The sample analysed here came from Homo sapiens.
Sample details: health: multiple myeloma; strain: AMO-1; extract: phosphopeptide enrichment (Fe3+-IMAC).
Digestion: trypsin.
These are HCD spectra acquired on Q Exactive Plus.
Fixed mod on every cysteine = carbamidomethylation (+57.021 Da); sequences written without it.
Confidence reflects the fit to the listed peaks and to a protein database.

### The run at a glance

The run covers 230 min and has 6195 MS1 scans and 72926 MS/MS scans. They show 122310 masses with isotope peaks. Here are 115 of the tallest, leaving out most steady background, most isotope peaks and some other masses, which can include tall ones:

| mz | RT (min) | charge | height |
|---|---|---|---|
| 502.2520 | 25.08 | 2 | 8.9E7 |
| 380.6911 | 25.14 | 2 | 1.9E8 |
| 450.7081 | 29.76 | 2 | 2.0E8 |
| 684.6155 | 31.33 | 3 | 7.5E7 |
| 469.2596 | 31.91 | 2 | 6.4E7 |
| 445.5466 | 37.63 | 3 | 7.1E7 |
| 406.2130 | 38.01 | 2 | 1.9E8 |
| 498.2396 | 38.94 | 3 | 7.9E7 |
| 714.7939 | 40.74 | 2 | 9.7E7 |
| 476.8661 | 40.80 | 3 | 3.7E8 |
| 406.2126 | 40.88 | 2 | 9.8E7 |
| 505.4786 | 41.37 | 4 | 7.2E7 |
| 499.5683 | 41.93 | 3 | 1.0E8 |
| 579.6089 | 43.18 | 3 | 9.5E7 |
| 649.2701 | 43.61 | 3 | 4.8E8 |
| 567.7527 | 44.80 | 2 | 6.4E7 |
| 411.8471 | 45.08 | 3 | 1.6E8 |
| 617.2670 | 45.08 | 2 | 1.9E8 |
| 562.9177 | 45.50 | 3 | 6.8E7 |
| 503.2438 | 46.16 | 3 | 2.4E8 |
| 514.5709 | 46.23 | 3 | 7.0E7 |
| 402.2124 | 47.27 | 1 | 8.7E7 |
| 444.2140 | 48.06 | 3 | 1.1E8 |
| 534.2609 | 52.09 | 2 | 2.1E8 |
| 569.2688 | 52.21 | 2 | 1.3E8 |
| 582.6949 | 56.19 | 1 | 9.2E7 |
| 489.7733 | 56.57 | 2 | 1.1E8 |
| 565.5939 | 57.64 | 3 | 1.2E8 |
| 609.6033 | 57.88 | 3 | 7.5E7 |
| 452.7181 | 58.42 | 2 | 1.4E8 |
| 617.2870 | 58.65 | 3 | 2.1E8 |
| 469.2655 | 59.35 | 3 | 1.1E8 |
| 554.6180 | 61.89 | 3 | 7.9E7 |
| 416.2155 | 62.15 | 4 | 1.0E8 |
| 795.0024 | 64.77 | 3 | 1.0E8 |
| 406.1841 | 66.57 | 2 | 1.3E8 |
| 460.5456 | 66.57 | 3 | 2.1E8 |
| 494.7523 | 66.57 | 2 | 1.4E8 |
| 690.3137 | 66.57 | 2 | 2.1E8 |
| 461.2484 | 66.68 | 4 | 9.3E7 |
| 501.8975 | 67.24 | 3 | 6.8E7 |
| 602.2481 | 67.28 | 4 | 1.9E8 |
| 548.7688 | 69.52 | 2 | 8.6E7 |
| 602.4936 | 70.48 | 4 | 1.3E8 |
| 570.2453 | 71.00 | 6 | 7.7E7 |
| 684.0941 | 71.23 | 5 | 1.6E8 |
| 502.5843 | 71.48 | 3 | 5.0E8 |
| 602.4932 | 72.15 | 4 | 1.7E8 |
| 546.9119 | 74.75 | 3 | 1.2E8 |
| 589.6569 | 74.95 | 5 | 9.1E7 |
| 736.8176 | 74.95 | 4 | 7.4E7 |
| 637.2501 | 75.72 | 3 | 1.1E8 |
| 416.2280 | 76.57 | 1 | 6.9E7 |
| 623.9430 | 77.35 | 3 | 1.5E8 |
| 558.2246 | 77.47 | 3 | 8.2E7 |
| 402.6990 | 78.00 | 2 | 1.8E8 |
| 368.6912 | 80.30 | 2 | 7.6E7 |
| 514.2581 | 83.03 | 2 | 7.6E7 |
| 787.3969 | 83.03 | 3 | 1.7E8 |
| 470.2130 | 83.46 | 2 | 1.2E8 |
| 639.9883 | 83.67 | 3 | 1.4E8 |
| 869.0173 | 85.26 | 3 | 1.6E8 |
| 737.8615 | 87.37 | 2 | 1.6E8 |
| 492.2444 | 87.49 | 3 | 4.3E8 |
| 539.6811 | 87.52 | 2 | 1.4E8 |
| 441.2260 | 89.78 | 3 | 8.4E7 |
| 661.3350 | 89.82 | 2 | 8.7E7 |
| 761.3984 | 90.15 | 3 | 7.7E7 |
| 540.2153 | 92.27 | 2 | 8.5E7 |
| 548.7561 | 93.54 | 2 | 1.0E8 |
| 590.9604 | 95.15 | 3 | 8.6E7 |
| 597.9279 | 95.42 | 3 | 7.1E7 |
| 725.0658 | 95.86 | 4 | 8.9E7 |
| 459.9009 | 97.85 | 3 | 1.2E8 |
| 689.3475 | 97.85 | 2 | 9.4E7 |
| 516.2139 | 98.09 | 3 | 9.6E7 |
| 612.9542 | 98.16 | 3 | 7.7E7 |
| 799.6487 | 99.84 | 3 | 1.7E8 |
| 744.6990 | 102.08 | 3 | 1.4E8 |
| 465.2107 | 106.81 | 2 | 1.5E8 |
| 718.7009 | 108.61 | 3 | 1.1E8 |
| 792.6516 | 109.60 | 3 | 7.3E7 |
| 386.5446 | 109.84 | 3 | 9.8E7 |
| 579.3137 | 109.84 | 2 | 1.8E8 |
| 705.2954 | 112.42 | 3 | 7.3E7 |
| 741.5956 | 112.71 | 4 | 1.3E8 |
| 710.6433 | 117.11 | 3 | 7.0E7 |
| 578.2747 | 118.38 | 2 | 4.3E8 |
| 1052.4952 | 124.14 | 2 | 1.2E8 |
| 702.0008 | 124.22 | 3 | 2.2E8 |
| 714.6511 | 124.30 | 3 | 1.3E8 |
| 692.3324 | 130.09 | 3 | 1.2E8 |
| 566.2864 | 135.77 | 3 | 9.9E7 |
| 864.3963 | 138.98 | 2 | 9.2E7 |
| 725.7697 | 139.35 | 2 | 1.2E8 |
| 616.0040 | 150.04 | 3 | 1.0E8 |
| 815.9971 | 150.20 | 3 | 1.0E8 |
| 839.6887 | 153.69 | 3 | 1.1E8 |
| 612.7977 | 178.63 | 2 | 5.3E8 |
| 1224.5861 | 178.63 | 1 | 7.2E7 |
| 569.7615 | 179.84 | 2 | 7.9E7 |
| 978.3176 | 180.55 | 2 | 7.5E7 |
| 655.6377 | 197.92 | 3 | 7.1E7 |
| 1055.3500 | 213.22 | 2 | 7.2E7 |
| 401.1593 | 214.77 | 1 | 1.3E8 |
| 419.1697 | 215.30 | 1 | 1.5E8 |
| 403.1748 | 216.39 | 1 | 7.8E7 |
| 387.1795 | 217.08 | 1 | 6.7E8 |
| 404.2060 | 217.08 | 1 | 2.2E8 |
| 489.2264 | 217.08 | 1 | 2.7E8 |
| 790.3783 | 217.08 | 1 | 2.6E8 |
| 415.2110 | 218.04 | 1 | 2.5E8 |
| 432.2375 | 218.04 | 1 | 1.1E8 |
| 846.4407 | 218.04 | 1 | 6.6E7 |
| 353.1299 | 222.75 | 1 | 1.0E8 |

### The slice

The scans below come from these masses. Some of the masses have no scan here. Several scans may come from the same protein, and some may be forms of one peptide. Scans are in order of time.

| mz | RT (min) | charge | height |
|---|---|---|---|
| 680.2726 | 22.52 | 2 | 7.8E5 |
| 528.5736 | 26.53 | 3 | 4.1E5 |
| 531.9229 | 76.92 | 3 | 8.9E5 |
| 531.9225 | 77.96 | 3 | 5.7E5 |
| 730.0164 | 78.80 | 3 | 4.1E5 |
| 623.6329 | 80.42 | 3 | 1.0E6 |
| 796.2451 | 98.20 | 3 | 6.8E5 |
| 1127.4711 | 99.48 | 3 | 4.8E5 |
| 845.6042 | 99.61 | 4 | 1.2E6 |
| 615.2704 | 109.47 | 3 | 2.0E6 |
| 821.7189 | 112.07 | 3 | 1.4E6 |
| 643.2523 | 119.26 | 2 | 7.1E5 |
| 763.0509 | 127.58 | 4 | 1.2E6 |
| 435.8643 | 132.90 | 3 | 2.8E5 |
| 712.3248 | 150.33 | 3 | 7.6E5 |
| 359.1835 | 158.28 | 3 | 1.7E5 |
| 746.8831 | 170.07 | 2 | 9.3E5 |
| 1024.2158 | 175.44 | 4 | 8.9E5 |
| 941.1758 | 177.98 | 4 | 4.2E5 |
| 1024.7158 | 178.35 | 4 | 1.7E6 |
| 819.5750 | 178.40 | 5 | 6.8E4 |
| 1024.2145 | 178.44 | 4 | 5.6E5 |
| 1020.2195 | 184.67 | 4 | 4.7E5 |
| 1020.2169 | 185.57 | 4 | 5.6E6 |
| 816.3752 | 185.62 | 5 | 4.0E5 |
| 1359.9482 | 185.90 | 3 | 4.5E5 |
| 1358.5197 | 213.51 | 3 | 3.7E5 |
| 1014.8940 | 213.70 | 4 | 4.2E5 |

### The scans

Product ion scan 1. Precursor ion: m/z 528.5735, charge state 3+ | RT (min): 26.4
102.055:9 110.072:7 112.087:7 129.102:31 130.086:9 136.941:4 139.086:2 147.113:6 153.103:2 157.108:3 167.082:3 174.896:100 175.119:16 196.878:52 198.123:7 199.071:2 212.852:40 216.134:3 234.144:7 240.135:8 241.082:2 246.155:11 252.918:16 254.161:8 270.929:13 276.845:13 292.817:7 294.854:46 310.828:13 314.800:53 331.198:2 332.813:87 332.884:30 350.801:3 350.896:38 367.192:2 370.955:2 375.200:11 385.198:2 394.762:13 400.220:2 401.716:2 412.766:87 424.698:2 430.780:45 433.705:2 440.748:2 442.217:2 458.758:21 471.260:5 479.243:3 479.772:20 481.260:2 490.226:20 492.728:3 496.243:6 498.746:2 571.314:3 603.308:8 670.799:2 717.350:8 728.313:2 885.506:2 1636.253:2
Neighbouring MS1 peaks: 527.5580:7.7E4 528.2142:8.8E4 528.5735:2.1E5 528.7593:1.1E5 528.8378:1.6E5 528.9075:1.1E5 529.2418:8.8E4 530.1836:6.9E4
Peaks accounted for: 175.119 is y1 +R, 246.155 is y2 +A, 375.200 is y3 +E, 490.226 is y4 +D, 603.308 is y5 +L, 717.350 is y6 +N, 728.313 is y12(2+), 157.108 is y1-H2O, 240.135 is b2-NH3, 385.198 is b7-H3PO4(2+), 442.217 is b8-H3PO4(2+), 102.055 is imm(E), 112.087 is imm(R-NH3)
Leading candidate: KQKGS(ph)EENLDEAR
Chance of being right: 90%
Close rivals: nothing close
From: Alpha-adducin (ADD1, P35611)

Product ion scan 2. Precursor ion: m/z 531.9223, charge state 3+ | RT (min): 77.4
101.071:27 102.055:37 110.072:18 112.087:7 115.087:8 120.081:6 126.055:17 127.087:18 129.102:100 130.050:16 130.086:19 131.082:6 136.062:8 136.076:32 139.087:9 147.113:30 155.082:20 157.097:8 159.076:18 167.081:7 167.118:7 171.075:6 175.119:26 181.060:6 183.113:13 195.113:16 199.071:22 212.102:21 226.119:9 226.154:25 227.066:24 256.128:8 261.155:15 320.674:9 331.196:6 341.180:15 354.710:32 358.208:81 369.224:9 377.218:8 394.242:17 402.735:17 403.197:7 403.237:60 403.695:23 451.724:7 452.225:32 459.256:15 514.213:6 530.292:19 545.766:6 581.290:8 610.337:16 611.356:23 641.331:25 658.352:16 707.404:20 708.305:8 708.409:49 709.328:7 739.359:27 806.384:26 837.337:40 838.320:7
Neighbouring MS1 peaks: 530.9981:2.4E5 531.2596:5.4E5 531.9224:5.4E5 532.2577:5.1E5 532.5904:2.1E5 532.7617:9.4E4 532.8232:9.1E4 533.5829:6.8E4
Peaks accounted for: 147.113 is y1 +K, 261.155 is y2 +N, 131.082 is y2(2+), 358.208 is y3 +P, 459.256 is y4 +T, 530.292 is y5 +A, 658.352 is y6 +Q, 226.154 is b2 +KP, 837.337 is b7, 129.102 is y1-H2O, 130.086 is y1-NH3, 341.180 is y3-NH3, 641.331 is y6-NH3, 320.674 is y6-H2O(2+), 394.242 is b4-H3PO4, 739.359 is b7-H3PO4, 101.071 is imm(Q), 102.055 is imm(E)
Leading candidate: KPS(ph)VSEEVQATPNK
Chance of being right: 60%
Close rivals: KPSVS(ph)EEVQATPNK (35%)
The fragments leave the site open.
From: G patch domain-containing protein 8 (GPATCH8, Q9UKJ3)

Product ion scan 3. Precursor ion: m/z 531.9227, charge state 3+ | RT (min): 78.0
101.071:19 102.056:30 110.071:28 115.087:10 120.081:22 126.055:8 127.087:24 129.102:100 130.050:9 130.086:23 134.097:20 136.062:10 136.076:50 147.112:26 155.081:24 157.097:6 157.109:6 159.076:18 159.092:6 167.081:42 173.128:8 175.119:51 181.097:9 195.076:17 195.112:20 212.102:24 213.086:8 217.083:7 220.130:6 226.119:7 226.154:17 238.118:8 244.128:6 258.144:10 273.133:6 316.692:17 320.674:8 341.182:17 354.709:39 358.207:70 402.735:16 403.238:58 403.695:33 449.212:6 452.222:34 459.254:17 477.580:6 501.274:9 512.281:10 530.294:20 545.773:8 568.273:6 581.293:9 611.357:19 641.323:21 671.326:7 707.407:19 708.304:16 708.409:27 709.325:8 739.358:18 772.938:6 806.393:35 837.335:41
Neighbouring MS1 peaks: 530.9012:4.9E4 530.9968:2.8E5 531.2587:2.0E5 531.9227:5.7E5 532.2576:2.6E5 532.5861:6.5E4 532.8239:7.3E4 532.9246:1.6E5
Peaks accounted for: 147.112 is y1 +K, 358.207 is y3 +PN, 459.254 is y4 +T, 530.294 is y5 +A, 226.154 is b2 +KP, 157.097 is b3(2+) +S, 837.335 is b7, 129.102 is y1-H2O, 130.086 is y1-NH3, 244.128 is y2-NH3, 341.182 is y3-NH3, 512.281 is y5-H2O, 641.323 is y6-NH3, 320.674 is y6-H2O(2+), 739.358 is b7-H3PO4, 101.071 is imm(Q), 102.056 is imm(E)
Leading candidate: KPSVS(ph)EEVQATPNK
Chance of being right: 50%
Close rivals: KPS(ph)VSEEVQATPNK (45%)
The fragments leave the site open.
From: G patch domain-containing protein 8 (GPATCH8, Q9UKJ3)

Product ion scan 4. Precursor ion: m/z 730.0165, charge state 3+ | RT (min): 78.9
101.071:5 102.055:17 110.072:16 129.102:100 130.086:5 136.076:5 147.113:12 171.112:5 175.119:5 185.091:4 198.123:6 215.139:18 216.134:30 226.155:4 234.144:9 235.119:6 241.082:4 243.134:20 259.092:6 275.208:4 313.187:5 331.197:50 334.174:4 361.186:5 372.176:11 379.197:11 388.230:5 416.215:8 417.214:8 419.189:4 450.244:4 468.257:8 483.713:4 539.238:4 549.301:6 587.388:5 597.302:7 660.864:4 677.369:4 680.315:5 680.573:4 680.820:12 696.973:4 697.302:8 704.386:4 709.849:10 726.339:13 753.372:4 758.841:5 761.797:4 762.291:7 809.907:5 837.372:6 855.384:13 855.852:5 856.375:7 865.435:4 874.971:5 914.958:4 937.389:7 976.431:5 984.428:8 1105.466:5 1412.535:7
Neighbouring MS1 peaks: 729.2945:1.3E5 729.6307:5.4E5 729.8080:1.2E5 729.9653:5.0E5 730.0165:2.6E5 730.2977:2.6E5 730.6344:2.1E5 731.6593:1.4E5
Peaks accounted for: 147.113 is y1 +K, 313.187 is b3 +ALQ, 450.244 is b4 +H, 129.102 is y1-H2O, 130.086 is y1-NH3, 216.134 is y2-H3PO4, 101.071 is imm(Q), 102.055 is imm(E), 110.072 is imm(H)
Leading candidate: ALQHTESPSETNKPHSKS(ph)K selected as M+2
Chance of being right: 30%
Close rivals: KVERKPSVS(ph)EEVQAT(ph)PNK selected as M+2 (10%)

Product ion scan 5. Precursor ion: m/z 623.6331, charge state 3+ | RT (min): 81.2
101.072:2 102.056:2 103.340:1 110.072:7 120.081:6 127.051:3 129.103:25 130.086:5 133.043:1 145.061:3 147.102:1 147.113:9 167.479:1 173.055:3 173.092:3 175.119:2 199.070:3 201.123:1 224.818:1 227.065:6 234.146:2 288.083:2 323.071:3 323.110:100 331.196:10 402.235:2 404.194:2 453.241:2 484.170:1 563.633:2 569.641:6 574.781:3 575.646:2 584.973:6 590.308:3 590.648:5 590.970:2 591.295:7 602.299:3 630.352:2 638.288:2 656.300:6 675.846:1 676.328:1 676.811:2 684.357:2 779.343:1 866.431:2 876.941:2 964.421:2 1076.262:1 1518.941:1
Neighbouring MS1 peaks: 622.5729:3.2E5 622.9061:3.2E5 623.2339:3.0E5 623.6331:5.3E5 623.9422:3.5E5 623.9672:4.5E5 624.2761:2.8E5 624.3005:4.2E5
Peaks accounted for: 147.113 is y1 +K, 234.146 is y2 +S, 331.196 is y3 +P, 402.235 is y4 +A, 630.352 is y6 +DL, 453.241 is y8(2+) +KM(ox), 964.421 is b8, 129.103 is y1-H2O, 130.086 is y1-NH3, 656.300 is b6-H3PO4, 866.431 is b8-H3PO4, 102.056 is a1, 590.970 is prec-H3PO4(3+), 602.299 is prec-CH4SO(3+)
Leading candidate: ETERAS(ph)PIKM(ox)DLAPSK
Chance of being right: 85%
Close rivals: ET(ph)ERASPIKM(ox)DLAPSK (5%)
The fragments leave the site open.
From: Microtubule-associated protein 4 (MAP4, P27816)

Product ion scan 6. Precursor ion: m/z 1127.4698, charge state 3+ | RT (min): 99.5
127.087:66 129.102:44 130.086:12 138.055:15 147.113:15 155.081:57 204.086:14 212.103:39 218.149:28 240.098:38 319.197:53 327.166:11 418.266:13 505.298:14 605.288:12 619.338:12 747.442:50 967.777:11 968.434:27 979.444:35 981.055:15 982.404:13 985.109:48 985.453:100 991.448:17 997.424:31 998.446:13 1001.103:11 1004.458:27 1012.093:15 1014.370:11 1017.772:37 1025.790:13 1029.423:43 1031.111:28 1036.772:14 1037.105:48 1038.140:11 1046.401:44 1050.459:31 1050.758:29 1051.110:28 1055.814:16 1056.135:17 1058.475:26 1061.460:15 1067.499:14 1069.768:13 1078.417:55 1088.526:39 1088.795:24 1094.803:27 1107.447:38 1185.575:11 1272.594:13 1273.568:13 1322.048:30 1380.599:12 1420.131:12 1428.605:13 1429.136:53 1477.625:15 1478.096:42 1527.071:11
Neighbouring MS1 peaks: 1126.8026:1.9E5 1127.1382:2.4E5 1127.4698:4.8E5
Peaks accounted for: 147.113 is y1 +K, 218.149 is y2 +A, 319.197 is y3 +T, 418.266 is y4 +V, 505.298 is y5 +S, 619.338 is y6 +N, 747.442 is y7 +K, 1478.096 is y27(2+), 327.166 is b4, 1067.499 is b11, 982.404 is b20(2+), 129.102 is y1-H2O, 130.086 is y1-NH3, 1107.447 is y21-H3PO4(2+), 1477.625 is y28-H3PO4(2+), 155.081 is b2-H2O, 212.103 is b3-H2O
Leading candidate: ATGPPSQNSNIGTGRGS(ph)EGDCS(ph)PEDKNSVTAK selected as M+2
Chance of being right: 55%
Close rivals: ATGPPSQNSNIGT(ph)GRGSEGDCS(ph)PEDKNSVTAK selected as M+2 (20%); ATGPPSQNSNIGT(ph)GRGS(ph)EGDCSPEDKNSVTAK selected as M+2 (5%)
The fragments leave the site open.
From: G patch domain-containing protein 8 (GPATCH8, Q9UKJ3)

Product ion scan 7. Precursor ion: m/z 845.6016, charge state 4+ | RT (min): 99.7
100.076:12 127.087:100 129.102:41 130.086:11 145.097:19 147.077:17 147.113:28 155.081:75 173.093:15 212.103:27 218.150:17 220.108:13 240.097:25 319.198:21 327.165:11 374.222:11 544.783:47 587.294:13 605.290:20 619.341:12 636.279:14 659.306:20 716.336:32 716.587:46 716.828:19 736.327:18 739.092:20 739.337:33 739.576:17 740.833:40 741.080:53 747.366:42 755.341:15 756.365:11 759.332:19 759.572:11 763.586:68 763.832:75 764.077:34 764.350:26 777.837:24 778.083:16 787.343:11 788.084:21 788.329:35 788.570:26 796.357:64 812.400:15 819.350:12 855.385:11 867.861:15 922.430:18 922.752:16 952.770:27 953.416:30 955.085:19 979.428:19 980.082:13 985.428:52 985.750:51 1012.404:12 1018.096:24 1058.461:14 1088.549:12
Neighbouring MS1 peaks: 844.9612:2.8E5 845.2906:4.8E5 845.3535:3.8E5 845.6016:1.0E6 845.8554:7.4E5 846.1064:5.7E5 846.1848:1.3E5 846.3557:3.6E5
Peaks accounted for: 147.113 is y1 +K, 218.150 is y2 +A, 319.198 is y3 +T, 619.341 is y6 +NSV, 374.222 is y7(2+) +K, 1088.549 is y10 +PED, 544.783 is y10(2+), 173.093 is b2 +AT, 327.165 is b4 +GP, 129.102 is y1-H2O, 130.086 is y1-NH3, 659.306 is y12-H3PO4(2+), 716.828 is y13-H3PO4(2+), 155.081 is b2-H2O, 212.103 is b3-H2O, 736.327 is b8-NH3, 145.097 is a2
Leading candidate: ATGPPSQNSNIGTGRGS(ph)EGDCS(ph)PEDKNSVTAK selected as M+1
Chance of being right: 35%
Close rivals: ATGPPSQNS(ph)NIGTGRGSEGDCS(ph)PEDKNSVTAK selected as M+1 (20%); ATGPPSQNSNIGT(ph)GRGSEGDCS(ph)PEDKNSVTAK selected as M+1 (15%); ATGPPS(ph)QNSNIGTGRGSEGDCS(ph)PEDKNSVTAK selected as M+1 (10%)
The fragments leave the site open.
From: G patch domain-containing protein 8 (GPATCH8, Q9UKJ3)

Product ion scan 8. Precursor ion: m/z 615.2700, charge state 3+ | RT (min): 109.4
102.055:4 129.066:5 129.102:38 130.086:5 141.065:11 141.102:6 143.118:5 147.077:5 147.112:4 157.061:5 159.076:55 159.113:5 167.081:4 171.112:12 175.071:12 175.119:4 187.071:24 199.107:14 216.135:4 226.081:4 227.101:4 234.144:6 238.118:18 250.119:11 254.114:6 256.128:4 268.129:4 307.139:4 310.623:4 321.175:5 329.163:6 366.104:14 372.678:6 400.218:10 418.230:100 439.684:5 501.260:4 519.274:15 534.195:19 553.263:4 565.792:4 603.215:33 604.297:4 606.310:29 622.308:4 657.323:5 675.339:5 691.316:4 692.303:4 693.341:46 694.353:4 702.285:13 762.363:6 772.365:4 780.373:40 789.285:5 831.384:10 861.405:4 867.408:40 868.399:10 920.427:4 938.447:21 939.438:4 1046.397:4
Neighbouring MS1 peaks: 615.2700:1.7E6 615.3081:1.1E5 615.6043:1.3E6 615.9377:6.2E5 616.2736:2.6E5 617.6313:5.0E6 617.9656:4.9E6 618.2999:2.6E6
Peaks accounted for: 147.112 is y1 +K, 234.144 is y2 +S, 321.175 is y3 +S, 418.230 is y4 +P, 519.274 is y5 +T, 606.310 is y6 +S, 693.341 is y7 +S, 780.373 is y8 +S, 867.408 is y9 +S, 938.447 is y10 +A, 187.071 is b2 +DA, 129.102 is y1-H2O, 130.086 is y1-NH3, 216.135 is y2-H2O, 400.218 is y4-H2O, 501.260 is y5-H2O, 675.339 is y7-H2O, 762.363 is y8-H2O, 920.427 is y10-H2O, 789.285 is b8-H2O, 159.076 is a2, 256.128 is a3, 143.118 is internal VA-CO, 147.077 is internal SS-CO, 157.061 is internal SS-H2O, 171.112 is internal VA, 175.071 is internal SS, 199.107 is internal PT, 366.104 is internal PTS(ph), 534.195 is internal PTS(ph)PA
Leading candidate: DAPTS(ph)PASVASSSSTPSSK
Chance of being right: 80%
Close rivals: DAPT(ph)SPASVASSSSTPSSK (10%); DAPTSPAS(ph)VASSSSTPSSK (5%)
The fragments leave the site open.
From: Transducin-like enhancer protein 3 (TLE3, Q04726)

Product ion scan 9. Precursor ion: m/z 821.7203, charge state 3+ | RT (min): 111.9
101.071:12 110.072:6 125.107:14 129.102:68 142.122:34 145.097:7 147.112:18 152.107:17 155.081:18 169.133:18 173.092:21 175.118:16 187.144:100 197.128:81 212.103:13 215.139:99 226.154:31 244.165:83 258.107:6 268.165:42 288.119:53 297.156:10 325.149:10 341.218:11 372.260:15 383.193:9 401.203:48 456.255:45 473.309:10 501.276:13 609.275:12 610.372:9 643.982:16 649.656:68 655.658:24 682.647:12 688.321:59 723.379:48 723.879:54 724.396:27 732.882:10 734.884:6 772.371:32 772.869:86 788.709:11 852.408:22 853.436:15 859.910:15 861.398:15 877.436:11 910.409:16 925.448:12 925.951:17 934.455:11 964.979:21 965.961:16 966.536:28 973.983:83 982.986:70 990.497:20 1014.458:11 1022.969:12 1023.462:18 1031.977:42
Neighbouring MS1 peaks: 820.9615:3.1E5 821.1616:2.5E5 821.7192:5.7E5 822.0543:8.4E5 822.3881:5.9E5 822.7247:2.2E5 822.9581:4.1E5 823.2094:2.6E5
Peaks accounted for: 147.112 is y1 +K, 244.165 is y2 +P, 372.260 is y3 +K, 473.309 is y4 +T, 610.372 is y5 +H, 966.536 is y8 +LEN, 1031.977 is y19(2+), 215.139 is b2 +LT, 401.203 is b4 +AD, 129.102 is y1-H2O, 226.154 is y2-H2O, 877.436 is y16-H3PO4(2+), 934.455 is y18-H3PO4(2+), 982.986 is y19-H3PO4(2+), 1022.969 is y19-H2O(2+), 1023.462 is y19-NH3(2+), 197.128 is b2-H2O, 268.165 is b3-H2O, 383.193 is b4-H2O, 187.144 is a2, 145.097 is internal TA-CO, 155.081 is internal PG, 173.092 is internal TA, 212.103 is internal PGG, 288.119 is internal TAD, 341.218 is internal QVL, 101.071 is imm(Q), 110.072 is imm(H)
Leading candidate: LTADPGGSSETSS(ph)QVLENHTKPK
Chance of being right: 35%
Close rivals: LTADPGGSSETS(ph)SQVLENHTKPK (20%); LTADPGGSS(ph)ETSSQVLENHTKPK (20%); LTADPGGS(ph)SETSSQVLENHTKPK (15%)
The fragments leave the site open.
From: DNA repair protein complementing XP-C cells (XPC, Q01831)

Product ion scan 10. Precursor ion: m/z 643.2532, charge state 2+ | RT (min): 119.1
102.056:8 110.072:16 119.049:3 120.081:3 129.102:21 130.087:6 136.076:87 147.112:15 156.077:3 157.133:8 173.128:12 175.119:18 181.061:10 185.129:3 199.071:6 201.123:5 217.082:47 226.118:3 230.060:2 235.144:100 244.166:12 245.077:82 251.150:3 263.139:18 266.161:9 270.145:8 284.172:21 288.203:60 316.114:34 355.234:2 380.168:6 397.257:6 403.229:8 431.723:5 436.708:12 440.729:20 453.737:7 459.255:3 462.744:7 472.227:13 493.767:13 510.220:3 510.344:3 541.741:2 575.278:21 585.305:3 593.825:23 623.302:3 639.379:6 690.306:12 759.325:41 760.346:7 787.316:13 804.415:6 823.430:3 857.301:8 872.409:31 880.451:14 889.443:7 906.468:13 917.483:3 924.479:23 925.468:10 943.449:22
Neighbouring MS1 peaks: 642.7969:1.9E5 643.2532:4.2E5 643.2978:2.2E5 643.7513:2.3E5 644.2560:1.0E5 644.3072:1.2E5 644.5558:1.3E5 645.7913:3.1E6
Peaks accounted for: 175.119 is y1 +R, 288.203 is y2 +L, 403.229 is y3 +D, 575.278 is y5 +GD, 690.306 is y6 +D, 857.301 is y7 +S(ph), 245.077 is b2 +DE, 316.114 is b3 +A, 759.325 is y7-H3PO4, 380.168 is y7-H3PO4(2+), 872.409 is y8-H3PO4, 436.708 is y8-H3PO4(2+), 943.449 is y9-H3PO4, 472.227 is y9-H3PO4(2+), 217.082 is a2, 157.133 is internal AL-CO, 185.129 is internal AL, 102.056 is imm(E)
Leading candidate: DEALS(ph)DGDDLR
Chance of being right: 99%
Close rivals: nothing close
From: DNA repair protein complementing XP-C cells (XPC, Q01831)

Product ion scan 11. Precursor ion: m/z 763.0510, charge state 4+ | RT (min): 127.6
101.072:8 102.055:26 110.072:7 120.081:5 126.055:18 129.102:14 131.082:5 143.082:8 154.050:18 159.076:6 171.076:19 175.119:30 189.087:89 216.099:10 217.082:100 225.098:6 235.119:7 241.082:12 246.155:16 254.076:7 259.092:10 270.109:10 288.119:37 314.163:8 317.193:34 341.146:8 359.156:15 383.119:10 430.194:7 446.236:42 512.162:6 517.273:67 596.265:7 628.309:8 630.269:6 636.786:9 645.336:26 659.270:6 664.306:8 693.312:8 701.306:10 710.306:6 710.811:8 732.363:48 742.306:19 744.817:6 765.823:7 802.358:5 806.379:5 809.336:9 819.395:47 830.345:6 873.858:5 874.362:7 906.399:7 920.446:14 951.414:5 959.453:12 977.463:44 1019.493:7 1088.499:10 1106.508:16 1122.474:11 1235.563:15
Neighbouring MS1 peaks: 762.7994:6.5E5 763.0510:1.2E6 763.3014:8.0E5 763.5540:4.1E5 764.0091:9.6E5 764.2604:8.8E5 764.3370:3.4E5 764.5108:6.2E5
Peaks accounted for: 175.119 is y1 +R, 246.155 is y2 +A, 317.193 is y3 +A, 446.236 is y4 +E, 517.273 is y5 +A, 645.336 is y6 +Q, 732.363 is y7 +S, 819.395 is y8 +S, 920.446 is y9 +T, 977.463 is y10 +G, 1106.508 is y11 +E, 217.082 is b2 +SE, 288.119 is b3 +A, 359.156 is b4 +A, 430.194 is b5 +A, 664.306 is b7 +PH, 951.414 is b10 +TDA, 1122.474 is b13 +GGG, 1235.563 is b14 +L, 628.309 is y6-NH3, 314.163 is y6-H2O(2+), 959.453 is y10-H2O, 1088.499 is y11-H2O, 270.109 is b3-H2O, 341.146 is b4-H2O, 189.087 is a2, 131.082 is internal GT-CO, 143.082 is internal AA, 159.076 is internal GT, 216.099 is internal SQ, 235.119 is internal PH, 241.082 is internal EE-H2O, 259.092 is internal EE, 101.072 is imm(Q), 102.055 is imm(E), 110.072 is imm(H)
Leading candidate: SEAAAPHTDAGGGLS(ph)S(ph)DEEEGTSSQAEAAR selected as M+1
Chance of being right: 95%
Close rivals: nothing close
From: DNA repair protein complementing XP-C cells (XPC, Q01831)

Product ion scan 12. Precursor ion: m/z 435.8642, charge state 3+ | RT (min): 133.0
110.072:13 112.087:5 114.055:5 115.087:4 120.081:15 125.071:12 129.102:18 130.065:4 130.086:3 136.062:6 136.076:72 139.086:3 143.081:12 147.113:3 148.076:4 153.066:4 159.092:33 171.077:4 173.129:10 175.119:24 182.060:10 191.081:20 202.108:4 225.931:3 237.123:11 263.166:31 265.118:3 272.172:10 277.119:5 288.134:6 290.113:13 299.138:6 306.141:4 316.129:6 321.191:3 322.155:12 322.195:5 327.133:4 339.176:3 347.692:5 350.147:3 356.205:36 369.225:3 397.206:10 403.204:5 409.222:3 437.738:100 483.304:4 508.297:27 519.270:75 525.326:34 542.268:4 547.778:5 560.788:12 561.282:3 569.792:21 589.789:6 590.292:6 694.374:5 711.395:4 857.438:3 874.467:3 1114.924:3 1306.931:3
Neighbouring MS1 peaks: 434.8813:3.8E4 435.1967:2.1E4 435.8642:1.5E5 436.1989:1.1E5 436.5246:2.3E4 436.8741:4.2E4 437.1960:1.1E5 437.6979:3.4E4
Peaks accounted for: 175.119 is y1 +R, 272.172 is y2 +P, 525.326 is y4 +PR, 263.166 is y4(2+), 711.395 is y5 +W, 356.205 is y5(2+), 874.467 is y6 +Y, 437.738 is y6(2+), 519.270 is y7(2+) +Y, 569.792 is y8(2+) +T, 508.297 is y4-NH3, 694.374 is y5-NH3, 347.692 is y5-NH3(2+), 857.438 is y6-NH3, 560.788 is y8-H2O(2+), 561.282 is y8-NH3(2+), 171.077 is b2-H3PO4, 403.204 is prec-H3PO4(3+), 237.123 is internal TY-CO, 265.118 is internal TY, 299.138 is internal YY-CO, 322.155 is internal YW-CO, 327.133 is internal YY, 350.147 is internal YW, 112.087 is imm(R-NH3), 136.076 is imm(Y), 159.092 is imm(W)
Leading candidate: S(ph)TYYWPRPR
Chance of being right: 75%
Close rivals: ST(ph)YYWPRPR (20%)
The fragments leave the site open.
From: G antigen 12G (GAGE12G, P0CL81) (or a close relative)

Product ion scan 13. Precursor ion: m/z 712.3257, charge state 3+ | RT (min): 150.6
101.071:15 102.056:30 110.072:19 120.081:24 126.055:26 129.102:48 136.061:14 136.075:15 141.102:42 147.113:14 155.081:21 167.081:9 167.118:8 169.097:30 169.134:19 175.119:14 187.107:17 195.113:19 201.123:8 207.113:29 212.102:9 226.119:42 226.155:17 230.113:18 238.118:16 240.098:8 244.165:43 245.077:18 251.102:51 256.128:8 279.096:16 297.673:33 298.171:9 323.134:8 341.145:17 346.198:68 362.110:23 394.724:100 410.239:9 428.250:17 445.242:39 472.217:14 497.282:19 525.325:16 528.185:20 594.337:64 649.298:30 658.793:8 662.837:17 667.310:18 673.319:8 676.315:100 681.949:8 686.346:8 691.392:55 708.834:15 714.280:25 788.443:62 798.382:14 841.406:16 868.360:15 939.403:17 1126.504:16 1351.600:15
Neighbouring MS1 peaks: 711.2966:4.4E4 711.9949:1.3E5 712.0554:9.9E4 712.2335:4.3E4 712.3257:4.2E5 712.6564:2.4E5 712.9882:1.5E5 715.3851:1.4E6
Peaks accounted for: 147.113 is y1 +K, 445.242 is y5, 798.382 is y8 +DTH, 1126.504 is y11 +DNV, 1351.600 is y13 +PQ, 676.315 is y13(2+), 129.102 is y1-H2O, 187.107 is y2-NH3, 667.310 is y13-H2O(2+), 169.097 is b2-H3PO4, 256.128 is b3-H3PO4, 686.346 is b7-H3PO4, 341.145 is internal PQD, 101.071 is imm(Q), 110.072 is imm(H), 120.081 is imm(F)
Leading candidate: S(ph)VSSFPVPQDNVDTHPGSGK
Chance of being right: 35%
Close rivals: SVS(ph)SFPVPQDNVDTHPGSGK (30%); SVSS(ph)FPVPQDNVDTHPGSGK (25%)
The fragments leave the site open.
From: Autophagy-related protein 16-1 (ATG16L1, Q676U5)

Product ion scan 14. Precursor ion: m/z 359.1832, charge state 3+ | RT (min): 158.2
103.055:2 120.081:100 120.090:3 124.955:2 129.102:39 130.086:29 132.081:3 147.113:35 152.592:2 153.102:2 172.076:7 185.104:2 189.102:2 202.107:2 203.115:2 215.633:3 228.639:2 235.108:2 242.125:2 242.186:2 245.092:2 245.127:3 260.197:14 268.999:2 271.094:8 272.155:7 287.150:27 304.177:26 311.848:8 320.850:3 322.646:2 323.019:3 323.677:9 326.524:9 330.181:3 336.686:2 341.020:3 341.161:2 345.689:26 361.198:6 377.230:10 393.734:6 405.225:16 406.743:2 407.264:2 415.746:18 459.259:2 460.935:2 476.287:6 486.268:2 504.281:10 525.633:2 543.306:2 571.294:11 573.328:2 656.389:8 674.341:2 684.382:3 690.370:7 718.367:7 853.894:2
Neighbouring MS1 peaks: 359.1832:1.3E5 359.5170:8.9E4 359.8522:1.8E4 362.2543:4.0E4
Peaks accounted for: 147.113 is y1 +K, 260.197 is y2 +L, 407.264 is y3 +F, 304.177 is b2 +FR, 152.592 is b2(2+), 405.225 is b3 +T, 203.115 is b3(2+), 129.102 is y1-H2O, 130.086 is y1-NH3, 242.186 is y2-H2O, 476.287 is y4-H3PO4, 415.746 is y7-H3PO4(2+), 287.150 is b2-NH3, 571.294 is b5-H3PO4, 718.367 is b6-H3PO4, 377.230 is a3, 326.524 is prec-H3PO4(3+), 120.081 is imm(F)
Leading candidate: FRTPS(ph)FLK
Chance of being right: 95%
Close rivals: nothing close
From: Alpha-adducin (ADD1, P35611) (or a close relative)

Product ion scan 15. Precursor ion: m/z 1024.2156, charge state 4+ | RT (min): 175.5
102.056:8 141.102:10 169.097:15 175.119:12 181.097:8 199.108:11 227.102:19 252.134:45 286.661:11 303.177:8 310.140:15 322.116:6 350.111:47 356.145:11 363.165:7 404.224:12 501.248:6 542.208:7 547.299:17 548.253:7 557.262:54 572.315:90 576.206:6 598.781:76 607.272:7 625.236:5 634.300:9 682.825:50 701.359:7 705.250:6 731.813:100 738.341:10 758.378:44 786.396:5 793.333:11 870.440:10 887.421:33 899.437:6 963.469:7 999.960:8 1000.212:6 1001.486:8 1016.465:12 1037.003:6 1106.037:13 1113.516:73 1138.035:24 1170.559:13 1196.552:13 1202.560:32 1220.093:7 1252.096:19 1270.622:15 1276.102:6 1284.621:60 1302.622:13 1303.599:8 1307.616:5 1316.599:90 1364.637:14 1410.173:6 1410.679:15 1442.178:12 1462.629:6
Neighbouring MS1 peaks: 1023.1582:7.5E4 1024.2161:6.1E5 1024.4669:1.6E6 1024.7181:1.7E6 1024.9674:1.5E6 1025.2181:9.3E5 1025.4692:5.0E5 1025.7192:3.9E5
Peaks accounted for: 175.119 is y1 +R, 303.177 is y2 +Q, 404.224 is y3 +T, 572.315 is y5 +PA, 286.661 is y5(2+), 701.359 is y6 +E, 758.378 is y7 +G, 887.421 is y8 +E, 1016.465 is y9 +E, 1113.516 is y10 +P, 557.262 is y10(2+), 1462.629 is y13 +PAT(ph), 731.813 is y13(2+), 547.299 is b4, 870.440 is b7 +PPE, 1001.486 is b8 +M, 501.248 is b8(2+), 786.396 is b13(2+), 899.437 is b15(2+) +PE, 963.469 is b16(2+) +Q, 1037.003 is b17(2+) +F, 1138.035 is b19(2+) +SD, 1202.560 is b20(2+) +E, 1252.096 is b21(2+) +V, 1316.599 is b22(2+) +E, 548.253 is y10-H2O(2+), 1196.552 is y11-H3PO4, 598.781 is y11-H3PO4(2+), 634.300 is y12-H3PO4(2+), 1364.637 is y13-H3PO4, 682.825 is y13-H3PO4(2+), 1307.616 is b22-H2O(2+), 1442.178 is b25-H3PO4(2+), 141.102 is internal PA-CO, 169.097 is internal PA, 199.108 is internal PE-CO, 227.102 is internal PE, 350.111 is internal PAT(ph), 356.145 is internal PEE, 363.165 is internal QFS, 542.208 is internal PEEGE, 576.206 is internal PAT(ph)PE, 705.250 is internal PAT(ph)PEE, 102.056 is imm(E)
Leading candidate: RYVQPPEMIGPM(ox)RPEQFSDEVEPAT(ph)PEEGEPATQR
Chance of being right: 75%
Close rivals: RYVQPPEM(ox)IGPMRPEQFSDEVEPAT(ph)PEEGEPATQR (25%)
The fragments leave the site open.
From: G antigen 12G (GAGE12G, P0CL81) (or a close relative)

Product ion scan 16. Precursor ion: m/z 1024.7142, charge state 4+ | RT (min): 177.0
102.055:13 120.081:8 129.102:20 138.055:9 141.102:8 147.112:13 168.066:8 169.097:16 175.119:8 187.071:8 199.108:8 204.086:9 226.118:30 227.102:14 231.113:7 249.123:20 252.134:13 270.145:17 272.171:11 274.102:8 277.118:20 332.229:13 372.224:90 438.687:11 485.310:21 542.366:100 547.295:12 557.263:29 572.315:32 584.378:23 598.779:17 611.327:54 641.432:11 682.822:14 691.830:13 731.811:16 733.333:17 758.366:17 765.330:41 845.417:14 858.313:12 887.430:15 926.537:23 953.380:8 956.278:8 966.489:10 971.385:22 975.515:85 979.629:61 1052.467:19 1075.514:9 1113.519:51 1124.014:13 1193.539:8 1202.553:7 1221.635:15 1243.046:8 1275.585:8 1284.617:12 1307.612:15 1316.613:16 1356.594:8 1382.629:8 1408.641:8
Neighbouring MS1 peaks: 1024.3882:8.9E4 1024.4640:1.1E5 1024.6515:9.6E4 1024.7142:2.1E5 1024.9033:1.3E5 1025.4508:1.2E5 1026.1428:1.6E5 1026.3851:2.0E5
Peaks accounted for: 175.119 is y1 +R, 572.315 is y5, 758.366 is y7 +GE, 887.430 is y8 +E, 1113.519 is y10 +PE, 557.263 is y10(2+), 731.811 is y13(2+) +PAT(ph), 547.295 is b4, 1284.617 is b11, 1202.553 is b20(2+), 1316.613 is b22(2+) +VE, 598.779 is y11-H3PO4(2+), 682.822 is y13-H3PO4(2+), 1356.594 is y24-H3PO4(2+), 1193.539 is b20-H2O(2+), 1307.612 is b22-H2O(2+), 252.134 is internal PAT-H2O, 270.145 is internal PAT, 102.055 is imm(E), 120.081 is imm(F)
Leading candidate: RYVQPPEM(ox)IGPMRPEQFSDEVEPAT(ph)PEEGEPATQR selected as M+2
Chance of being right: 85%
Close rivals: nothing close
From: G antigen 12G (GAGE12G, P0CL81) (or a close relative)

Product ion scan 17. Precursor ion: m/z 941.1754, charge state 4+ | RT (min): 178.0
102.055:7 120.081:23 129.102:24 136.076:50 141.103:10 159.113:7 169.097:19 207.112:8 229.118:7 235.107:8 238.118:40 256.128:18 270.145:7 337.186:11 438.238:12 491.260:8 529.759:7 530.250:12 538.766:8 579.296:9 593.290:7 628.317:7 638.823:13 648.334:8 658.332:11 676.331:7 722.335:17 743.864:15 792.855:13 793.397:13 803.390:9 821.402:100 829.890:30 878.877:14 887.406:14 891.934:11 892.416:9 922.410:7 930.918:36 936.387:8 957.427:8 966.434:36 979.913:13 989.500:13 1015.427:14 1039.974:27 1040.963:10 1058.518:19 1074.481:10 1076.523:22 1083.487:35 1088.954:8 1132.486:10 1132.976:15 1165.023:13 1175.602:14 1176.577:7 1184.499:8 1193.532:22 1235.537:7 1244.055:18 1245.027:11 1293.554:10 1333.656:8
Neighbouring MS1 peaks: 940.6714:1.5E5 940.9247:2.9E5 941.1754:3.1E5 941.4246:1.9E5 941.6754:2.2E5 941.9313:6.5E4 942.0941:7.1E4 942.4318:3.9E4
Peaks accounted for: 792.855 is y13(2+), 878.877 is y15(2+) +GD, 936.387 is y16(2+) +D, 979.913 is y17(2+) +S, 1015.427 is y18(2+) +A, 1088.954 is y19(2+) +F, 1132.486 is y20(2+) +S, 593.290 is b5, 722.335 is b6 +E, 821.402 is b7 +V, 989.500 is b9 +PA, 1076.523 is b10 +S, 538.766 is b10(2+), 1175.602 is b11 +V, 638.823 is b12(2+) +T, 1333.656 is b13 +G, 129.102 is y1-H2O, 491.260 is y4-H3PO4, 628.317 is y5-H3PO4, 743.864 is y13-H3PO4(2+), 829.890 is y15-H3PO4(2+), 887.406 is y16-H3PO4(2+), 930.918 is y17-H3PO4(2+), 966.434 is y18-H3PO4(2+), 1039.974 is y19-H3PO4(2+), 1083.487 is y20-H3PO4(2+), 1165.023 is y21-H3PO4(2+), 1193.532 is y22-H3PO4(2+), 1244.055 is y23-H3PO4(2+), 803.390 is b7-H2O, 1058.518 is b10-H2O, 529.759 is b10-H2O(2+), 530.250 is b10-NH3(2+), 579.296 is b11-H2O(2+), 658.332 is b13-H2O(2+), 892.416 is b17-H2O(2+), 141.103 is internal PA-CO, 169.097 is internal PA, 207.112 is internal SF-CO, 229.118 is internal VE, 235.107 is internal SF, 238.118 is internal PAS-H2O, 256.128 is internal PAS, 102.055 is imm(E), 120.081 is imm(F), 136.076 is imm(Y)
Leading candidate: KYSDVEVPASVTGYSFASDGDSGTCSPLRHS(ph)FQK selected as M+2
Chance of being right: 75%
Close rivals: KYSDVEVPASVTGYSFASDGDSGTCS(ph)PLRHSFQK selected as M+2 (15%)
The fragments leave the site open.
From: Alpha-adducin (ADD1, P35611)

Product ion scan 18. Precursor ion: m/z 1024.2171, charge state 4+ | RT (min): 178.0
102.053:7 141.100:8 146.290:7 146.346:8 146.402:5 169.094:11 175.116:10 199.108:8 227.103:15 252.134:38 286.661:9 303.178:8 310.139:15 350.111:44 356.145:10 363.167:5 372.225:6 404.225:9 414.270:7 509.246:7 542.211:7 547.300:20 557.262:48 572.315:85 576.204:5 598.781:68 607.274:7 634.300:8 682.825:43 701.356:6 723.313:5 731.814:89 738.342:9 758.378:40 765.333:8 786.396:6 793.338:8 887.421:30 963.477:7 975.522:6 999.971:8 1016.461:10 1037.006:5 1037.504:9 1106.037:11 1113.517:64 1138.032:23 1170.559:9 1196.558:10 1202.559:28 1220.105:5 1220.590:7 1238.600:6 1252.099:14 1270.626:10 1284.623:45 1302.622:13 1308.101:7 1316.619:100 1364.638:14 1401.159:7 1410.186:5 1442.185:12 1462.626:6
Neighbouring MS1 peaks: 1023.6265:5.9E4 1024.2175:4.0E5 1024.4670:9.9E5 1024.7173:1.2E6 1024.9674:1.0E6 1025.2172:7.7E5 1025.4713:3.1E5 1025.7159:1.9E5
Peaks accounted for: 175.116 is y1 +R, 303.178 is y2 +Q, 404.225 is y3 +T, 572.315 is y5 +PA, 286.661 is y5(2+), 701.356 is y6 +E, 758.378 is y7 +G, 887.421 is y8 +E, 1016.461 is y9 +E, 1113.517 is y10 +P, 557.262 is y10(2+), 1462.626 is y13 +PAT(ph), 731.814 is y13(2+), 547.300 is b4, 509.246 is b8(2+), 786.396 is b13(2+), 963.477 is b16(2+) +PEQ, 1037.006 is b17(2+) +F, 1138.032 is b19(2+) +SD, 1202.559 is b20(2+) +E, 1252.099 is b21(2+) +V, 1316.619 is b22(2+) +E, 1196.558 is y11-H3PO4, 598.781 is y11-H3PO4(2+), 1364.638 is y13-H3PO4, 682.825 is y13-H3PO4(2+), 1170.559 is b10-NH3, 1308.101 is b22-NH3(2+), 1442.185 is b25-H3PO4(2+), 199.108 is internal PE-CO, 227.103 is internal PE, 350.111 is internal PAT(ph), 356.145 is internal PEE, 363.167 is internal QFS, 542.211 is internal PEEGE, 576.204 is internal PAT(ph)PE, 1037.504 is b17(2+) 13C
Leading candidate: RYVQPPEM(ox)IGPMRPEQFSDEVEPAT(ph)PEEGEPATQR
Chance of being right: 98%
Close rivals: nothing close
From: G antigen 12G (GAGE12G, P0CL81) (or a close relative)

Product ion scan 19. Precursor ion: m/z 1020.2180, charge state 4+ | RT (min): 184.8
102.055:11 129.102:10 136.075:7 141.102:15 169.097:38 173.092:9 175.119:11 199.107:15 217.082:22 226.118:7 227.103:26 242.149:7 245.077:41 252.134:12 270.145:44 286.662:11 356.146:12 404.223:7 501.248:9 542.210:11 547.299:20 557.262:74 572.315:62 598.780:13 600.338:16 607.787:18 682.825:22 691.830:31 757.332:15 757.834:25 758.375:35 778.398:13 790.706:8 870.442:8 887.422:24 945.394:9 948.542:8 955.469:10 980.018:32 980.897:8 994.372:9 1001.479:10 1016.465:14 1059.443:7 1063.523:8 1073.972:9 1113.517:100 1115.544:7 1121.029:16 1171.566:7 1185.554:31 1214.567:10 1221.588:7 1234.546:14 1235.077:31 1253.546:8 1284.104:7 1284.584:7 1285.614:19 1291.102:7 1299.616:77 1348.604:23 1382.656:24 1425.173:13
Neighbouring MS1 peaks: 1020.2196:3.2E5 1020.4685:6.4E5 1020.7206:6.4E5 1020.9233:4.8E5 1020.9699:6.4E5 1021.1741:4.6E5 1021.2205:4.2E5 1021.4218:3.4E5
Against scan 18, the neutral mass is about 16.00 Da lighter. Recurring here: that scan's y3, y5, y5(2+), y7, y8, y9, y10 and y10(2+). Shifted by that mass, divided by the ion's charge: that scan's b8(2+) to 501.248, b13(2+) to 778.398, b16(2+) to 955.469.
Peaks accounted for: 175.119 is y1 +R, 404.223 is y3 +TQ, 572.315 is y5 +PA, 286.662 is y5(2+), 758.375 is y7 +GE, 887.422 is y8 +E, 1016.465 is y9 +E, 1113.517 is y10 +P, 557.262 is y10(2+), 1214.567 is y11 +T, 607.787 is y11(2+), 1285.614 is y12 +A, 1382.656 is y13 +P, 691.830 is y13(2+), 547.299 is b4, 870.442 is b7 +PPE, 1001.479 is b8 +M, 501.248 is b8(2+), 778.398 is b13(2+), 955.469 is b16(2+) +PEQ, 1234.546 is b20(2+), 1348.604 is b22(2+) +VE, 598.780 is y11-H2O(2+), 682.825 is y13-H2O(2+), 1291.102 is y23-H3PO4(2+), 1063.523 is b18-H3PO4(2+), 1121.029 is b19-H3PO4(2+), 1185.554 is b20-H3PO4(2+), 1299.616 is b22-H3PO4(2+), 141.102 is internal PA-CO, 169.097 is internal PA, 173.092 is internal AT, 199.107 is internal TP, 217.082 is internal DE-CO, 226.118 is internal QP, 227.103 is internal PE, 245.077 is internal DE, 252.134 is internal PAT-H2O, 270.145 is internal PAT, 356.146 is internal PEE, 542.210 is internal PEEGE, 102.055 is imm(E), 136.075 is imm(Y)
Leading candidate: RYVQPPEMIGPMRPEQFS(ph)DEVEPATPEEGEPATQR
Chance of being right: 99%
Close rivals: nothing close
From: G antigen 12G (GAGE12G, P0CL81) (or a close relative)

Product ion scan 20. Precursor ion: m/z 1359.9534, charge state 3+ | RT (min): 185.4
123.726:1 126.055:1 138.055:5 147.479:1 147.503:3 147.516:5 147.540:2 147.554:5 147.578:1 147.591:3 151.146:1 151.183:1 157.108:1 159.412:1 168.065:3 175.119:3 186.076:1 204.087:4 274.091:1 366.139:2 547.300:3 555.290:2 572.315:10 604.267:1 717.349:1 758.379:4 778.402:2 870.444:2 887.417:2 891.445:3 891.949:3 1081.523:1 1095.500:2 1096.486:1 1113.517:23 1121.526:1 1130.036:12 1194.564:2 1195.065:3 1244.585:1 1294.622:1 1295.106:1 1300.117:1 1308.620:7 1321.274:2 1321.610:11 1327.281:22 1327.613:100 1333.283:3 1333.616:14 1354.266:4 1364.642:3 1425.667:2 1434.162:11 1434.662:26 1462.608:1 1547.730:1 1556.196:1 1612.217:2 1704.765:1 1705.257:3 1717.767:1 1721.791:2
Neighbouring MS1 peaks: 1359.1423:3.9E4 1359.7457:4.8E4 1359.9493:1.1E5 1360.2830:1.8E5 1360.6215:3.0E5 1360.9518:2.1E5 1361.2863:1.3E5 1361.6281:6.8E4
The same neutral mass as scan 19, in a different charge state. A modification may sit on another residue here, which would move the fragments between the two sites. Shared peaks include scan 19's b4, b7, b13(2+), y1, y5, y7, y8 and y10.
Peaks accounted for: 175.119 is y1 +R, 572.315 is y5, 758.379 is y7 +GE, 887.417 is y8 +E, 1113.517 is y10 +PE, 1462.608 is y13 +PAT(ph), 1717.767 is y30(2+), 547.300 is b4, 870.444 is b7 +PPE, 778.402 is b13(2+), 891.445 is b15(2+) +PE, 1130.036 is b19(2+), 1194.564 is b20(2+) +E, 1308.620 is b22(2+) +VE, 157.108 is y1-H2O, 555.290 is y5-NH3, 1095.500 is y10-H2O, 1096.486 is y10-NH3, 1364.642 is y13-H3PO4, 1721.791 is y16-H3PO4, 1121.526 is b19-NH3(2+), 1300.117 is b22-NH3(2+), 1434.162 is b25-H3PO4(2+), 1704.765 is b30-H3PO4(2+), 1327.281 is prec-H3PO4(3+), 1354.266 is prec-NH3(3+), 891.949 is b15(2+) 13C, 1195.065 is b20(2+) 13C, 1327.613 is prec-H3PO4(3+) 13C, 1434.662 is b25-H3PO4(2+) 13C, 1705.257 is b30-H3PO4(2+) 13C
Leading candidate: RYVQPPEMIGPMRPEQFSDEVEPAT(ph)PEEGEPATQR
Chance of being right: 90%
Close rivals: nothing close
From: G antigen 12G (GAGE12G, P0CL81) (or a close relative)

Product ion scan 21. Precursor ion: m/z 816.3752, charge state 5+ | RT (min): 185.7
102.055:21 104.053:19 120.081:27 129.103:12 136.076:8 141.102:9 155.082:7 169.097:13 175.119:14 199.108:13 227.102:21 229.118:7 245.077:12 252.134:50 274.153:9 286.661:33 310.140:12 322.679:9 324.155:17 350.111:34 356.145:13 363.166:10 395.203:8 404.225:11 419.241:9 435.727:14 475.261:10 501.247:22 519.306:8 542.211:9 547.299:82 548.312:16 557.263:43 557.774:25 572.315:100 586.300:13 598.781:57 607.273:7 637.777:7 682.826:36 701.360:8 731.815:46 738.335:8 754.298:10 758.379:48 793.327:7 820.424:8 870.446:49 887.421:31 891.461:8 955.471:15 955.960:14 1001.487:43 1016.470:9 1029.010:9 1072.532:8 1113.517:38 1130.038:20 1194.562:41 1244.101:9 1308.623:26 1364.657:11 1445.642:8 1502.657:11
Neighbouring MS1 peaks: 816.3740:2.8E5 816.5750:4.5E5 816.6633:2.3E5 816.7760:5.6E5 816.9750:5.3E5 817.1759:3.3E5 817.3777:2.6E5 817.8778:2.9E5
Same neutral mass as scan 20, in a different charge state and at about the same time. The peaks in common include scan 20's b19(2+), b20(2+), b22(2+), y1, y5, y7, y8 and y10.
Peaks accounted for: 175.119 is y1 +R, 404.225 is y3 +TQ, 475.261 is y4 +A, 572.315 is y5 +P, 286.661 is y5(2+), 701.360 is y6 +E, 758.379 is y7 +G, 887.421 is y8 +E, 1016.470 is y9 +E, 1113.517 is y10 +P, 557.263 is y10(2+), 731.815 is y13(2+) +PAT(ph), 419.241 is b3 +RYV, 547.299 is b4 +Q, 274.153 is b4(2+), 322.679 is b5(2+) +P, 870.446 is b7 +PE, 435.727 is b7(2+), 1001.487 is b8 +M, 501.247 is b8(2+), 586.300 is b10(2+) +IG, 955.471 is b16(2+), 1029.010 is b17(2+) +F, 1072.532 is b18(2+) +S, 1130.038 is b19(2+) +D, 1194.562 is b20(2+) +E, 1244.101 is b21(2+) +V, 1308.623 is b22(2+) +E, 598.781 is y11-H3PO4(2+), 682.826 is y13-H3PO4(2+), 519.306 is a4, 141.102 is internal PA-CO, 155.082 is internal GP, 169.097 is internal PA, 199.108 is internal PE-CO, 227.102 is internal PE, 229.118 is internal EV, 245.077 is internal DE, 324.155 is internal PPE, 350.111 is internal PAT(ph), 356.145 is internal PEE, 363.166 is internal QFS, 542.211 is internal PEEGE, 102.055 is imm(E), 104.053 is imm(M), 120.081 is imm(F), 136.076 is imm(Y)
Leading candidate: RYVQPPEMIGPMRPEQFSDEVEPAT(ph)PEEGEPATQR
Chance of being right: 99%
Close rivals: nothing close
From: G antigen 12G (GAGE12G, P0CL81) (or a close relative)

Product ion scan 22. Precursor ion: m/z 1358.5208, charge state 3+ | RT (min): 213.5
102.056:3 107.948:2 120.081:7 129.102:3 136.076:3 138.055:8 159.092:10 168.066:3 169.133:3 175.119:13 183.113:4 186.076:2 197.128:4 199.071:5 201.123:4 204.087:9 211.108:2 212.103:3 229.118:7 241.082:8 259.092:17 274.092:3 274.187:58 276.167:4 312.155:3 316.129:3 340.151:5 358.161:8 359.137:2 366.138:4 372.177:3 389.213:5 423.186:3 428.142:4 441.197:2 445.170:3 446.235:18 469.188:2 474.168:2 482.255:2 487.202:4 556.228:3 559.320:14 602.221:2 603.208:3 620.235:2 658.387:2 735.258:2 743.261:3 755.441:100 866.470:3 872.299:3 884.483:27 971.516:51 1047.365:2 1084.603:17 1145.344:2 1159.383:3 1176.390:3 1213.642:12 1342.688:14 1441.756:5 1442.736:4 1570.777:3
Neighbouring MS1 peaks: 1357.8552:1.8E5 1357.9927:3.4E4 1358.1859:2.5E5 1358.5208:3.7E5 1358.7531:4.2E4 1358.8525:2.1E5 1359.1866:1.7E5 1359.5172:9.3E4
Peaks accounted for: 175.119 is y1 +R, 274.187 is y2 +V, 389.213 is y3 +D, 446.235 is y4 +G, 559.320 is y5 +L, 658.387 is y6 +V, 755.441 is y7 +P, 884.483 is y8 +E, 971.516 is y9 +S, 1084.603 is y10 +L, 1213.642 is y11 +E, 1342.688 is y12 +E, 1441.756 is y13 +V, 620.235 is b6, 735.258 is b7 +D, 1145.344 is b10 +S(ph)NE, 866.470 is y8-H2O, 212.103 is b3-H2O, 359.137 is b4-H2O, 474.168 is b5-NH3, 602.221 is b6-H2O, 603.208 is b6-NH3, 1047.365 is b10-H3PO4, 169.133 is internal PV-CO, 183.113 is internal LS-H2O, 197.128 is internal PV, 201.123 is internal LS, 211.108 is internal EV-H2O, 229.118 is internal EV, 241.082 is internal EE-H2O, 259.092 is internal EE, 316.129 is internal WE, 340.151 is internal EEV-H2O, 358.161 is internal EEV, 372.177 is internal EEL, 445.170 is internal WEE, 487.202 is internal EEVE, 102.056 is imm(E), 159.092 is imm(W)
Leading candidate: GATM(ox)NEDS(ph)NEEEEES(ph)ENDWEEVEELSEPVLGDVR selected as M+2
Chance of being right: 95%
Close rivals: GATM(ox)NEDS(ph)NEEEEES(ph)EN(deam)DWEEVEELSEPVLGDVR selected as M+1 (5%)
A deamidated peptide is hard to tell from a heavier isotope of the unmodified one.
From: DNA repair protein complementing XP-C cells (XPC, Q01831)

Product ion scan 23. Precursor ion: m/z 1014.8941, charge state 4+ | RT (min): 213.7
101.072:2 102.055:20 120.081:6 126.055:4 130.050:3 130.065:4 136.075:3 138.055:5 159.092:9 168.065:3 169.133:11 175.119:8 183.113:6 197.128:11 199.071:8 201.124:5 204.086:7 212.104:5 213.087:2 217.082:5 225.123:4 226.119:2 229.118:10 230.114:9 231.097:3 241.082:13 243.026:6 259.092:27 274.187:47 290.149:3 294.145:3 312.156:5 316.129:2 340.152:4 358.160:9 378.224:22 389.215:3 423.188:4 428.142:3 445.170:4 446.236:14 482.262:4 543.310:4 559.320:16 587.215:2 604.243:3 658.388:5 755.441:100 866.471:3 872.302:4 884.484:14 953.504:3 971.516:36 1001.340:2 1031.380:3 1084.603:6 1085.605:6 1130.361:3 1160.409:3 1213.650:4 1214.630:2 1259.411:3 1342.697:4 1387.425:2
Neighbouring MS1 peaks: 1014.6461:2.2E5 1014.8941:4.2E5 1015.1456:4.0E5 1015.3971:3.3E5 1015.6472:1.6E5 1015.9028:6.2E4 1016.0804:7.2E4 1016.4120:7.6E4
Peaks accounted for: 175.119 is y1 +R, 274.187 is y2 +V, 389.215 is y3 +D, 446.236 is y4 +G, 559.320 is y5 +L, 658.388 is y6 +V, 755.441 is y7 +P, 378.224 is y7(2+), 884.484 is y8 +E, 971.516 is y9 +S, 1084.603 is y10 +L, 1213.650 is y11 +E, 1342.697 is y12 +E, 230.114 is b3 +GAT, 604.243 is b6 +MNE, 1387.425 is b12, 866.471 is y8-H2O, 953.504 is y9-H2O, 212.104 is b3-H2O, 587.215 is b6-NH3, 1031.380 is b10-H3PO4, 1160.409 is b11-H3PO4, 101.072 is a2, 169.133 is internal PV-CO, 183.113 is internal LS-H2O, 197.128 is internal PV, 199.071 is internal SE-H2O, 201.124 is internal LS, 217.082 is internal SE, 229.118 is internal EV, 231.097 is internal EE-CO, 241.082 is internal EE-H2O, 259.092 is internal EE, 316.129 is internal WE, 340.152 is internal EEV-H2O, 358.160 is internal EEV, 445.170 is internal WEE, 482.262 is internal PVLGD, 102.055 is imm(E), 159.092 is imm(W), 1085.605 is y10 13C
Leading candidate: GATMNEDS(ph)NEEEEES(ph)ENDWEEVEELSEPVLGDVR selected as M+1
Chance of being right: 80%
Close rivals: GATMNEDS(ph)NEEEEES(ph)EN(deam)DWEEVEELSEPVLGDVR (15%)
A deamidated peptide is hard to tell from a heavier isotope of the unmodified one.
From: DNA repair protein complementing XP-C cells (XPC, Q01831)

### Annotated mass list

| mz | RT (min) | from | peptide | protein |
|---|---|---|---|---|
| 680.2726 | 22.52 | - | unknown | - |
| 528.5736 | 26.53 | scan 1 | KQKGS(ph)EENLDEAR | ADD1 |
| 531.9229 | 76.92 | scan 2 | KPS(ph)VSEEVQATPNK (site uncertain) | GPATCH8 |
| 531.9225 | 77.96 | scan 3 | KPSVS(ph)EEVQATPNK (site uncertain) | GPATCH8 |
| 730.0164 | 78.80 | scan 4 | ALQHTESPSETNKPHSKS(ph)K selected as M+2 (only a guess) | - |
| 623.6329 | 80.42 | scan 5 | ETERAS(ph)PIKM(ox)DLAPSK (site uncertain) | MAP4 |
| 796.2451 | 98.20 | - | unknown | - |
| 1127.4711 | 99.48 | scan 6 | ATGPPSQNSNIGTGRGS(ph)EGDCS(ph)PEDKNSVTAK selected as M+2 (site uncertain) | GPATCH8 |
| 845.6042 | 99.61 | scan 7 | ATGPPSQNSNIGTGRGS(ph)EGDCS(ph)PEDKNSVTAK selected as M+1 (site uncertain) | GPATCH8 |
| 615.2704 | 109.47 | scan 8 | DAPTS(ph)PASVASSSSTPSSK (site uncertain) | TLE3 |
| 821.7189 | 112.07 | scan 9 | LTADPGGSSETSS(ph)QVLENHTKPK (site uncertain) | XPC |
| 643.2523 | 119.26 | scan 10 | DEALS(ph)DGDDLR | XPC |
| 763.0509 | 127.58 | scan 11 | SEAAAPHTDAGGGLS(ph)S(ph)DEEEGTSSQAEAAR selected as M+1 | XPC |
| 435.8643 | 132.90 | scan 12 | S(ph)TYYWPRPR (site uncertain) | GAGE12G (or a close relative) |
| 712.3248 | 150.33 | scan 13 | S(ph)VSSFPVPQDNVDTHPGSGK (site uncertain) | ATG16L1 |
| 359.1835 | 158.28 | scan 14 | FRTPS(ph)FLK | ADD1 (or a close relative) |
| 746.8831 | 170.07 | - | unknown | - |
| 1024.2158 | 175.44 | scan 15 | RYVQPPEMIGPM(ox)RPEQFSDEVEPAT(ph)PEEGEPATQR (site uncertain) | GAGE12G (or a close relative) |
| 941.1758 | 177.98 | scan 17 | KYSDVEVPASVTGYSFASDGDSGTCSPLRHS(ph)FQK selected as M+2 (site uncertain) | ADD1 |
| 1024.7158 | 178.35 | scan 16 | RYVQPPEM(ox)IGPMRPEQFSDEVEPAT(ph)PEEGEPATQR selected as M+2 | GAGE12G (or a close relative) |
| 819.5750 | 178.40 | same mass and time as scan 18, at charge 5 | RYVQPPEM(ox)IGPMRPEQFSDEVEPAT(ph)PEEGEPATQR | GAGE12G (or a close relative) |
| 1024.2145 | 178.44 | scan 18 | RYVQPPEM(ox)IGPMRPEQFSDEVEPAT(ph)PEEGEPATQR | GAGE12G (or a close relative) |
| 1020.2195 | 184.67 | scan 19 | RYVQPPEMIGPMRPEQFS(ph)DEVEPATPEEGEPATQR | GAGE12G (or a close relative) |
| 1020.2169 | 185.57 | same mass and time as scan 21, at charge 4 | RYVQPPEMIGPMRPEQFSDEVEPAT(ph)PEEGEPATQR | GAGE12G (or a close relative) |
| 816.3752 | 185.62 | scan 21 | RYVQPPEMIGPMRPEQFSDEVEPAT(ph)PEEGEPATQR | GAGE12G (or a close relative) |
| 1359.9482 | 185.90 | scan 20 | RYVQPPEMIGPMRPEQFSDEVEPAT(ph)PEEGEPATQR | GAGE12G (or a close relative) |
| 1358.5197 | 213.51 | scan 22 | GATM(ox)NEDS(ph)NEEEEES(ph)ENDWEEVEELSEPVLGDVR selected as M+2 | XPC |
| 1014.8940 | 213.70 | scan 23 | GATMNEDS(ph)NEEEEES(ph)ENDWEEVEELSEPVLGDVR selected as M+1 (uncertain) | XPC |

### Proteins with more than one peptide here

- Scans 1, 14 and 17: 3 peptides of Alpha-adducin (ADD1, P35611). These scans cover residues 406-439, 582-594 and 722-729 of its 737 residues. 1 of the peptides could also come from a close relative.
- Scans 2, 3, 6 and 7: 2 peptides of G patch domain-containing protein 8 (GPATCH8, Q9UKJ3). These scans cover residues 1060-1091 and 1105-1118 of its 1502 residues.
- Scans 9, 10, 11, 22 and 23: 4 peptides of DNA repair protein complementing XP-C cells (XPC, Q01831). These scans cover residues 90-100, 115-148, 339-361 and 869-898 of its 940 residues.
- Scans 12, 15, 16, 18, 19, 20 and 21: 2 peptides of G antigen 12G (GAGE12G, P0CL81). These scans cover residues 7-50 of its 117 residues. Each could also come from a close relative.